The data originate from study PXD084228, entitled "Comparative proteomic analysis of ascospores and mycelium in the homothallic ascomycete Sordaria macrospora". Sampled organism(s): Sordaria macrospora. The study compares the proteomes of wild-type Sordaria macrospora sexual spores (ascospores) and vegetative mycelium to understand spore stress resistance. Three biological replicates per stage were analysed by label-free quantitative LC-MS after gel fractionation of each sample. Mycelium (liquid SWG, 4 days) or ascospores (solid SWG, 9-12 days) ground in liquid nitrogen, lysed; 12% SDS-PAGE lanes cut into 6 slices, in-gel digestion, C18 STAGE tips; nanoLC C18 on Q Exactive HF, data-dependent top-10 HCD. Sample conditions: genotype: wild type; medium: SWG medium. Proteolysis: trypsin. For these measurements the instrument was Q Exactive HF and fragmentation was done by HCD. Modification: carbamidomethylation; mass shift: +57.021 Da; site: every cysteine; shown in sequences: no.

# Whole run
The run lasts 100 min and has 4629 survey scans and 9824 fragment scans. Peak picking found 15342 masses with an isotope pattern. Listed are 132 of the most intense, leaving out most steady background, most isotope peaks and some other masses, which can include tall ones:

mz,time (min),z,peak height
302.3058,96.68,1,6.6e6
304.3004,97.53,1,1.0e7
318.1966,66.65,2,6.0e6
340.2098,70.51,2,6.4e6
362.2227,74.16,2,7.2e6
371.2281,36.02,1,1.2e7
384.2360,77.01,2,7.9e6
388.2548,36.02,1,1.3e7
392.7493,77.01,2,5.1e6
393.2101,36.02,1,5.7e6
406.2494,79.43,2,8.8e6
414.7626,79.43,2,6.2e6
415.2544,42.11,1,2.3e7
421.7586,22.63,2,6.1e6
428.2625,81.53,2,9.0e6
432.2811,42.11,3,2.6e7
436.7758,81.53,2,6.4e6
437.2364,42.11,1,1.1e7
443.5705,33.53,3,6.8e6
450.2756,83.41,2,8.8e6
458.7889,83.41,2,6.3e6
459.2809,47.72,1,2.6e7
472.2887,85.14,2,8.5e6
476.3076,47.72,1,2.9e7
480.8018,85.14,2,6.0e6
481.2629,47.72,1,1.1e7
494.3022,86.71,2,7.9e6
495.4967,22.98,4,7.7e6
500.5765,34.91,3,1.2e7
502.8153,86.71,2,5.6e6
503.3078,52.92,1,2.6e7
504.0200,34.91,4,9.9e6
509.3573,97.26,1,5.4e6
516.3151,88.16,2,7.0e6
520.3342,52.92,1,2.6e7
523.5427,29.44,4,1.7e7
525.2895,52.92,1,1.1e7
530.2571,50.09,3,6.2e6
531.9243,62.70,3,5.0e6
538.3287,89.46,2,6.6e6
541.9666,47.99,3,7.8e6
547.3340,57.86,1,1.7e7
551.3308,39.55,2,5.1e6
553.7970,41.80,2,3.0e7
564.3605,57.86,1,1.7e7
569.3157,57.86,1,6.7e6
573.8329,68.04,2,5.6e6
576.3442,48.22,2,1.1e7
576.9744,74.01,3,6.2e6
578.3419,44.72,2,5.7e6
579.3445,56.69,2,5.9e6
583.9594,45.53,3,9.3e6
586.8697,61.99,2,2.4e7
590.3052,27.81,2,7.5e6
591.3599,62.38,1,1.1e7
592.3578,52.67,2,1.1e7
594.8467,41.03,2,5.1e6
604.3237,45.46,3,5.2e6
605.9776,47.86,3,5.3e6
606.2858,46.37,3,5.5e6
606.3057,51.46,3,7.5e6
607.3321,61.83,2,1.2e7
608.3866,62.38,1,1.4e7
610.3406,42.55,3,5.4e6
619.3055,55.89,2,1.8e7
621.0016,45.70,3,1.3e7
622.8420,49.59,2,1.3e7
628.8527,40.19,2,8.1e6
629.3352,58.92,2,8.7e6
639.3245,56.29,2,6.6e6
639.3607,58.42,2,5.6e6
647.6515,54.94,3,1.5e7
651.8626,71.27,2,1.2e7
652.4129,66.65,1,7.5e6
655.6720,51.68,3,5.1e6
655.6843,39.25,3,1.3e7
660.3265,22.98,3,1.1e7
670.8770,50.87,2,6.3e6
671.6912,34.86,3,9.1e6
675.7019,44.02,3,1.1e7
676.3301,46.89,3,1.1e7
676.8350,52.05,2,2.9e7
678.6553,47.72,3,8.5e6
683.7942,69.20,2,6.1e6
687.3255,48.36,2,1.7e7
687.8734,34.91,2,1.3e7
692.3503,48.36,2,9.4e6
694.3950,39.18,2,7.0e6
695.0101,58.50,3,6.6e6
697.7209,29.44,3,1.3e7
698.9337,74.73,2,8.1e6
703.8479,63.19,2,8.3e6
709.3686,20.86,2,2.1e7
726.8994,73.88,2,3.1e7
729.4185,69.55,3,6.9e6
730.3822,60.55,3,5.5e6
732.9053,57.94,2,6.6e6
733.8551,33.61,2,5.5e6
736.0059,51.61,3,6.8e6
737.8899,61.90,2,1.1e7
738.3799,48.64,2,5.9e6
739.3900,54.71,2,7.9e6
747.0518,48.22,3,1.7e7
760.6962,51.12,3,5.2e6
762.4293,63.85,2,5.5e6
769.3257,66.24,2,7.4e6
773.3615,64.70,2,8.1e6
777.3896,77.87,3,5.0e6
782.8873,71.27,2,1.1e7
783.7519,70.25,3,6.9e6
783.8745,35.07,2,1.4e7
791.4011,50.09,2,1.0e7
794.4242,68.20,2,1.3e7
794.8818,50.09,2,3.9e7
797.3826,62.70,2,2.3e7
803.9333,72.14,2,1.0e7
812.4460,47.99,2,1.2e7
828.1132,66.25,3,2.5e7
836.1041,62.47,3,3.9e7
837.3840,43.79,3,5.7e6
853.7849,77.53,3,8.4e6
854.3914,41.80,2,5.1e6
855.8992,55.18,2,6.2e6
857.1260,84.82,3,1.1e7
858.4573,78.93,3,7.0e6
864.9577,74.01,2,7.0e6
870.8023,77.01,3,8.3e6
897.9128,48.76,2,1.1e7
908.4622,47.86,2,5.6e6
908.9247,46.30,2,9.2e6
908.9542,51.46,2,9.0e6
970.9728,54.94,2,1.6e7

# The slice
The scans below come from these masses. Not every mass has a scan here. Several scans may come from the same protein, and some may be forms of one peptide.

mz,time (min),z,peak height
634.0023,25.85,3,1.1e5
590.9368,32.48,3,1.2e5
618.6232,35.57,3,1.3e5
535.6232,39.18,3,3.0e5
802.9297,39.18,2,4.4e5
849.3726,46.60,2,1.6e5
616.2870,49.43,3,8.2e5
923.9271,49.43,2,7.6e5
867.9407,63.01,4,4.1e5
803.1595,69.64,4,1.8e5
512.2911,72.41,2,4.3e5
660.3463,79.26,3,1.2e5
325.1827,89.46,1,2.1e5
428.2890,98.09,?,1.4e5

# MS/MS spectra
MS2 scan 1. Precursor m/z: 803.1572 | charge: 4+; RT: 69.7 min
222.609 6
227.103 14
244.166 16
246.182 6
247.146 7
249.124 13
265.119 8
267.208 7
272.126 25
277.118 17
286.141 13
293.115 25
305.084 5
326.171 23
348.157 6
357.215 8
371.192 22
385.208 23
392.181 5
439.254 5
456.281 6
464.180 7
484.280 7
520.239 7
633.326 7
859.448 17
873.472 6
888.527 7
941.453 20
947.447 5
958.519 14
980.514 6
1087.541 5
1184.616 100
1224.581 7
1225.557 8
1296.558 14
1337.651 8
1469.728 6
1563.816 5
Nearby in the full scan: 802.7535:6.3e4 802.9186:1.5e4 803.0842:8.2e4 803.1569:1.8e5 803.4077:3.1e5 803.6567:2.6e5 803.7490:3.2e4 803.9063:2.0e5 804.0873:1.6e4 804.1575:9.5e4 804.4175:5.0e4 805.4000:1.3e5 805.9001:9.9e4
Assignments: 244.166: y2 +PK, 859.448: y7, 958.519: y8 +V, 1184.616: y10 +PE, 1469.728: y13 +DGL, 293.115: b2 +YE, 392.181: b3 +V, 520.239: b4 +Q, 633.326: b5 +L, 947.447: b8 +EQG, 1225.557: b10 +YD, 1296.558: b11 +A, 371.192: y6-NH3²⁺, 265.119: a2, 227.103: internal-PE, 247.146: internal-FV, 272.126: internal-VDG, 286.141: internal-DGL, 326.171: internal-PEV, 385.208: internal-VDGL, 439.254: internal-LPEV, 464.180: internal-QGYD
Interpretation: YEVQLEQGYDAFVVVDGLPEVTEEQKPK, 0.90
From: Eukaryotic translation initiation factor 3 subunit B (PRT1, A0A8S9A3D2)

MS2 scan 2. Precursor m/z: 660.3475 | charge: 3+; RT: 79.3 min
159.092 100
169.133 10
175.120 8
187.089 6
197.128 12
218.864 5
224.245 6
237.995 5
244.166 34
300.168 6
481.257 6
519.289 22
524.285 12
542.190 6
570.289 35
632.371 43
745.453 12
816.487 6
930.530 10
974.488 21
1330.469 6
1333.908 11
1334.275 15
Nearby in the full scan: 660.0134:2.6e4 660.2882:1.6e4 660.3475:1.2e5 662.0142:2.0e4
Assignments: 175.120: y1 +R, 519.289: y5, 632.371: y6 +L, 745.453: y7 +L, 816.487: y8 +A, 930.530: y9 +N, 300.168: y3-NH3, 159.092: imm(W)
Interpretation: NASM[+15.9949]EWTLVNALLTTAAR picked at isotope +1, 0.85
From: Zn(2)-C6 fungal-type domain-containing protein (SMACR_09436, A0A8S8ZFT0)

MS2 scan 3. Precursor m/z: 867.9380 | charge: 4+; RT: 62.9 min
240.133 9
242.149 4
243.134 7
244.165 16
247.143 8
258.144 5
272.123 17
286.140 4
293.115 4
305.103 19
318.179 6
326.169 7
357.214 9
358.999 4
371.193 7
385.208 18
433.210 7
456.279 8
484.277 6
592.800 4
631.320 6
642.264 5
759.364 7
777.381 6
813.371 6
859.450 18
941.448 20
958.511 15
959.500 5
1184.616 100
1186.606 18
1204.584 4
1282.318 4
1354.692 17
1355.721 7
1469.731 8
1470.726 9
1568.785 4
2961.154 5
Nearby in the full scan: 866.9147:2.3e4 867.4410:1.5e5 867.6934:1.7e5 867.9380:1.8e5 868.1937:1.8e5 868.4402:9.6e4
Assignments: 244.165: y2 +PK, 859.450: y7, 958.511: y8 +V, 1184.616: y10 +PE, 1469.731: y13 +DGL, 258.144: b2 +EK, 777.381: b6, 1204.584: b10, 242.149: y4-NH3²⁺, 371.193: y6-NH3²⁺, 240.133: b2-H2O, 759.364: b6-H2O, 941.448: b16-NH3²⁺, 243.134: internal-LE, 247.143: internal-FV, 272.123: internal-VDG, 286.140: internal-DGL, 293.115: internal-YE, 318.179: internal-AFV, 326.169: internal-PEV, 385.208: internal-VDGL, 433.210: internal-DAFV, 1470.726: y13 isotope
Interpretation: EKYEVQLEQGYDAFVVVDGLPEVTEEQKPK picked at isotope +2, 0.85
From: Eukaryotic translation initiation factor 3 subunit B (PRT1, A0A8S9A3D2)

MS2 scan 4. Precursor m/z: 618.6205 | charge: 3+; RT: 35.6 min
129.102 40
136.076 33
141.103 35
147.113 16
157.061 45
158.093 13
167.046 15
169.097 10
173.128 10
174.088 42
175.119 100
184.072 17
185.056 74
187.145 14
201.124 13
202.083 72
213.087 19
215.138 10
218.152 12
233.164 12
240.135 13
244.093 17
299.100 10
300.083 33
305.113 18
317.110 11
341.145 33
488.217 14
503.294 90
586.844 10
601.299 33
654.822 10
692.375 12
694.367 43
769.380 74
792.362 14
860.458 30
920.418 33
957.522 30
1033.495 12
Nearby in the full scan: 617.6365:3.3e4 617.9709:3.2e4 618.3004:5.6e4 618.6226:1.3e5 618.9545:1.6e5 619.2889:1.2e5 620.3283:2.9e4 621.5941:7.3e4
Assignments: 175.119: y1 +R, 694.367: y5, 769.380: y12²⁺, 202.083: b2 +NS, 317.110: b3 +D, 158.093: y1-NH3, 792.362: y6-NH3, 920.418: y7-NH3, 654.822: y10-NH3²⁺, 184.072: b2-H2O, 185.056: b2-NH3, 299.100: b3-H2O, 300.083: b3-NH3, 174.088: a2, 213.087: internal-DP, 244.093: internal-DQ, 341.145: internal-PDQ, 488.217: internal-PDQF, 601.299: internal-PDQFL
Interpretation: NSDPDQFLQDESFRR, 0.90
From: Zn(2)-C6 fungal-type domain-containing protein (SMACR_09436, A0A8S8ZFT0)

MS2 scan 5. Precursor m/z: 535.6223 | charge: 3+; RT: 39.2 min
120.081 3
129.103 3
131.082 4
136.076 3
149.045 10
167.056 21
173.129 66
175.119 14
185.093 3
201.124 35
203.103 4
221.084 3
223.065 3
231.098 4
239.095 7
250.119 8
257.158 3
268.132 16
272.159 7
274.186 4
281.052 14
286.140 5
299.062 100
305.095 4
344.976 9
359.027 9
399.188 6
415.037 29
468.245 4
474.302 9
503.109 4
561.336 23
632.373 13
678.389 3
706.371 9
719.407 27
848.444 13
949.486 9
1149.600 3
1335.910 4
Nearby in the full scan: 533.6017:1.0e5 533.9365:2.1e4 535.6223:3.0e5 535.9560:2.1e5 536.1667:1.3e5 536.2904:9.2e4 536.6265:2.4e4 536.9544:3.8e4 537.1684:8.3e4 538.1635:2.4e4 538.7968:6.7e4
Assignments: 175.119: y1 +R, 274.186: y2 +V, 474.302: y4 +SI, 561.336: y5 +S, 632.373: y6 +A, 719.407: y7 +S, 848.444: y8 +E, 949.486: y9 +T, 1149.600: y11 +TV, 201.124: b2 +SL, 272.159: b3 +A, 257.158: y2-NH3, 173.129: a2, 185.093: internal-PS, 203.103: internal-TE-CO, 231.098: internal-TE, 286.140: internal-PST
Interpretation: SLAPSTVTESASSIVR, 0.99
From: Zn(2)-C6 fungal-type domain-containing protein (SMACR_09436, A0A8S8ZFT0)

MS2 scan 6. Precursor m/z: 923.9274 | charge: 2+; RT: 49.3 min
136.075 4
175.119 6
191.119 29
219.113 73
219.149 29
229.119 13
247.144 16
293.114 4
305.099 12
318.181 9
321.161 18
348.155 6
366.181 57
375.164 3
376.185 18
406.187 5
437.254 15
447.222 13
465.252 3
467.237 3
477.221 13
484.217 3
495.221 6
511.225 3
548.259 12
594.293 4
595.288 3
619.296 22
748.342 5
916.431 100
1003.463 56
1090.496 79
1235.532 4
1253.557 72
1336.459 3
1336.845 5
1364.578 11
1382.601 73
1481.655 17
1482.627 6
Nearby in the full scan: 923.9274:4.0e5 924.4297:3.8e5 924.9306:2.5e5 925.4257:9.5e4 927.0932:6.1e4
Assignments: 175.119: y1 +R, 406.187: y3 +AC, 477.221: y4 +A, 548.259: y5 +A, 619.296: y6 +A, 748.342: y7 +E, 916.431: y9 +PA, 1003.463: y10 +S, 1090.496: y11 +S, 1253.557: y12 +Y, 1382.601: y13 +E, 219.113: b2 +FA, 366.181: b3 +F, 465.252: b4 +V, 594.293: b5 +E, 1364.578: y13-H2O, 191.119: a2, 437.254: a4, 219.149: internal-FV-CO, 229.119: internal-VE, 247.144: internal-FV, 293.114: internal-EY, 318.181: internal-AFV, 376.185: internal-FVE, 447.222: internal-AFVE, 136.075: imm(Y)
Interpretation: FAFVEYSSPAEAAAACR, 0.99
From: Eukaryotic translation initiation factor 3 subunit B (PRT1, A0A8S9A3D2)

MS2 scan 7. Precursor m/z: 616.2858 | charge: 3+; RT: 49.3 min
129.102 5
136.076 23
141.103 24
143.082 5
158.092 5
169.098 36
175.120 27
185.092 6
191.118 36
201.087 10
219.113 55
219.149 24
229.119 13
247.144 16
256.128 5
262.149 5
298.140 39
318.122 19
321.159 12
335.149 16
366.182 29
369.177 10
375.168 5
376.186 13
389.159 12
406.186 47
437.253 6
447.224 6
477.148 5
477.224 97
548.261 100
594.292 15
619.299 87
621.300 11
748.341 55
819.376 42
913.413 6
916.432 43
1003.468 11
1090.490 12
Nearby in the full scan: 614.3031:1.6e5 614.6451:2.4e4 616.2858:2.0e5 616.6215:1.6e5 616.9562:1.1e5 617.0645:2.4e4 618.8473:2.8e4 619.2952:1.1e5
The same neutral mass as scan 6, at another charge and at about the same time. Recurring here: scan 6's y3, y4, y5, y6, y7, y9, y10 and y11.
Assignments: 175.120: y1 +R, 335.149: y2 +C, 406.186: y3 +A, 477.224: y4 +A, 548.261: y5 +A, 619.299: y6 +A, 748.341: y7 +E, 819.376: y8 +A, 916.432: y9 +P, 1003.468: y10 +S, 1090.490: y11 +S, 219.113: b2 +FA, 366.182: b3 +F, 594.292: b5 +VE, 158.092: y1-NH3, 318.122: y2-NH3, 389.159: y3-NH3, 913.413: b8-H2O, 191.118: a2, 141.103: internal-PA-CO, 143.082: internal-AA, 169.098: internal-PA, 185.092: internal-SP, 201.087: internal-AE, 219.149: internal-FV-CO, 229.119: internal-VE, 247.144: internal-FV, 256.128: internal-SPA, 298.140: internal-PAE, 369.177: internal-PAEA, 376.186: internal-FVE, 447.224: internal-AFVE, 136.076: imm(Y)
Interpretation: FAFVEYSSPAEAAAACR, 0.99
From: Eukaryotic translation initiation factor 3 subunit B (PRT1, A0A8S9A3D2)

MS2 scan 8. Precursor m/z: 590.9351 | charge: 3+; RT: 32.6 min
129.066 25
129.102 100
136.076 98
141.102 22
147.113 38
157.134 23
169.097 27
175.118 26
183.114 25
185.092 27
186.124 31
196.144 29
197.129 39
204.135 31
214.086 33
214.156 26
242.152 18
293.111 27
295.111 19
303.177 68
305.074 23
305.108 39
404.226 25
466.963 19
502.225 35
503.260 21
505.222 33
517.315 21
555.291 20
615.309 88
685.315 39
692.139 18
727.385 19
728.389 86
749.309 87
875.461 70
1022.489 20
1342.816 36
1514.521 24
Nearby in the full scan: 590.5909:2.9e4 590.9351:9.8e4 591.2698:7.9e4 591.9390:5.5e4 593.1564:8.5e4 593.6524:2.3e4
Assignments: 147.113: y1 +K, 204.135: y2 +G, 505.222: y5 +GED, 749.309: y7 +PM[+15.9949], 502.225: b4, 615.309: b5 +L, 728.389: b6 +I, 875.461: b7 +F, 1022.489: b8 +M[+15.9949], 129.102: y1-H2O, 186.124: y2-H2O, 685.315: y7-CH4SO
Interpretation: TREDLIFM[+15.9949]PM[+15.9949]GEDGK, 0.90
From: Eukaryotic translation initiation factor 3 subunit B (PRT1, A0A8S9A3D2)

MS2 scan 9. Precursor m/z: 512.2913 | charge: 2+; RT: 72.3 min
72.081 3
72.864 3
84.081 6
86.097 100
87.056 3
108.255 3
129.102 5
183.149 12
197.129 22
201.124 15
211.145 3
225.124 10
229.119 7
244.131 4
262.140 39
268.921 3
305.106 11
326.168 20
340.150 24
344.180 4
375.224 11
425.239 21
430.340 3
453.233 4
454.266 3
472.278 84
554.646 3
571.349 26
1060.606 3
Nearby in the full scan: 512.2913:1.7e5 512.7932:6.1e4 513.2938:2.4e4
Assignments: 262.140: y2 +DK, 375.224: y3 +L, 472.278: y4 +P, 571.349: y5 +V, 225.124: b2 +[-17.0265]-QL, 340.150: b3 +D, 453.233: b4 +L, 129.102: y1-H2O, 244.131: y2-H2O, 454.266: y4-H2O, 197.129: a2, 425.239: a4, 183.149: internal-PL-CO, 201.124: internal-LD-CO, 211.145: internal-PL, 229.119: internal-LD, 72.081: imm(V), 84.081: imm(K-NH3), 86.097: imm(L/I)
Interpretation: [-17.0265]-QLDLVPLDK, 0.99
From: Eukaryotic translation initiation factor 3 subunit B (PRT1, A0A8S9A3D2)

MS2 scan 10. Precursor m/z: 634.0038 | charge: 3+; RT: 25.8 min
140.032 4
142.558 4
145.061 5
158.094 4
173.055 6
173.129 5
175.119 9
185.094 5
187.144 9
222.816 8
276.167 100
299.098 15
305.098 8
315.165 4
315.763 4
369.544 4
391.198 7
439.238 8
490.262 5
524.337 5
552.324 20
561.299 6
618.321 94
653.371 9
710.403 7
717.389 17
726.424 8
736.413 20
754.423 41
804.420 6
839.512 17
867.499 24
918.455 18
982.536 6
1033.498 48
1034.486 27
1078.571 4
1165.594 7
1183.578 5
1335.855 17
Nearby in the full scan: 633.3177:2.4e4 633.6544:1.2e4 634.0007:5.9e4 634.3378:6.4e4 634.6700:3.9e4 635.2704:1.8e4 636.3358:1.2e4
Assignments: 175.119: y1 +R, 276.167: y2 +T, 391.198: y3 +D, 490.262: y4 +V, 561.299: y5 +A, 618.321: y6 +G, 717.389: y7 +V, 804.420: y8 +S, 918.455: y10 +GG, 1033.498: y11 +N[+0.9840], 439.238: b4, 552.324: b5 +I, 653.371: b6 +T, 754.423: b7 +T, 867.499: b8 +I, 982.536: b9 +N[+0.9840], 158.094: y1-NH3, 736.413: b7-H2O, 1078.571: b11-H2O, 1165.594: b12-H2O, 726.424: a7, 839.512: a8, 145.061: internal-GS, 173.055: internal-N[+0.9840]G, 315.165: internal-SVGA
Interpretation: RPQGITTIN[+0.9840]GGSVGAVDTR, 0.90
From: Zn(2)-C6 fungal-type domain-containing protein (SMACR_09436, A0A8S8ZFT0)

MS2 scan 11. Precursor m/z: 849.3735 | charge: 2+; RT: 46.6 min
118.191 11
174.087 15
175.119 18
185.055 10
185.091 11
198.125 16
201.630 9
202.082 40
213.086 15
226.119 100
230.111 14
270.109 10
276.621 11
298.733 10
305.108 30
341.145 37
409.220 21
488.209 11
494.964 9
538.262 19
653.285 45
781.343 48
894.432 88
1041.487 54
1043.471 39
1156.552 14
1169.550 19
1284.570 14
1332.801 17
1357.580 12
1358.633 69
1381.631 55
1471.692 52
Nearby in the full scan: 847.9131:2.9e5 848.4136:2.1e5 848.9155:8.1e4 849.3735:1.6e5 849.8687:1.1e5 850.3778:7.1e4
Relative to scan 4, this peptide measures about 156.11 Da lighter. Shared peaks include that scan's b2 and y1. Shifted by that mass: scan 4's y5 to 538.262 (y4 here).
Assignments: 175.119: y1 +R, 409.220: y3 +SF, 538.262: y4 +E, 653.285: y5 +D, 781.343: y6 +Q, 894.432: y7 +L, 1041.487: y8 +F, 1169.550: y9 +Q, 1284.570: y10 +D, 1381.631: y11 +P, 202.082: b2 +NS, 185.055: b2-NH3, 174.087: a2, 185.091: internal-DP-CO, 213.086: internal-DP, 341.145: internal-PDQ, 488.209: internal-PDQF
Interpretation: NSDPDQFLQDESFR, 0.99
From: Zn(2)-C6 fungal-type domain-containing protein (SMACR_09436, A0A8S8ZFT0)

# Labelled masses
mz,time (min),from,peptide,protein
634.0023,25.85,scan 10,RPQGITTIN[+0.9840]GGSVGAVDTR,Zn(2)-C6 fungal-type domain-containing protein (A0A8S8ZFT0)
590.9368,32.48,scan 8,TREDLIFM[+15.9949]PM[+15.9949]GEDGK,PRT1
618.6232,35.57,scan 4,NSDPDQFLQDESFRR,Zn(2)-C6 fungal-type domain-containing protein (A0A8S8ZFT0)
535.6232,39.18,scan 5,SLAPSTVTESASSIVR,Zn(2)-C6 fungal-type domain-containing protein (A0A8S8ZFT0)
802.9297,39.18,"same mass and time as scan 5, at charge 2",SLAPSTVTESASSIVR,Zn(2)-C6 fungal-type domain-containing protein (A0A8S8ZFT0)
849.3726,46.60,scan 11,NSDPDQFLQDESFR,Zn(2)-C6 fungal-type domain-containing protein (A0A8S8ZFT0)
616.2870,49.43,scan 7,FAFVEYSSPAEAAAACR,PRT1
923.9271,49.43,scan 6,FAFVEYSSPAEAAAACR,PRT1
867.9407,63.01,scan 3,EKYEVQLEQGYDAFVVVDGLPEVTEEQKPK picked at isotope +2,PRT1
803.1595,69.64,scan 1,YEVQLEQGYDAFVVVDGLPEVTEEQKPK,PRT1
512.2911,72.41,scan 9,[-17.0265]-QLDLVPLDK,PRT1
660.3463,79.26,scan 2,NASM[+15.9949]EWTLVNALLTTAAR picked at isotope +1,Zn(2)-C6 fungal-type domain-containing protein (A0A8S8ZFT0)
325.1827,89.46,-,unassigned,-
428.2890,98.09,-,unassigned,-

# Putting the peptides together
- Scans 1, 3, 6, 7, 8 and 9: 5 peptides of Eukaryotic translation initiation factor 3 subunit B (PRT1, A0A8S9A3D2). These scans cover residues 30-59, 74-88 and 92-117 of its 725 residues.
- Scans 2, 4, 5, 10 and 11: 5 peptides of Zn(2)-C6 fungal-type domain-containing protein (SMACR_09436, A0A8S8ZFT0). These scans cover residues 137-154, 238-252, 484-499 and 618-636 of its 716 residues.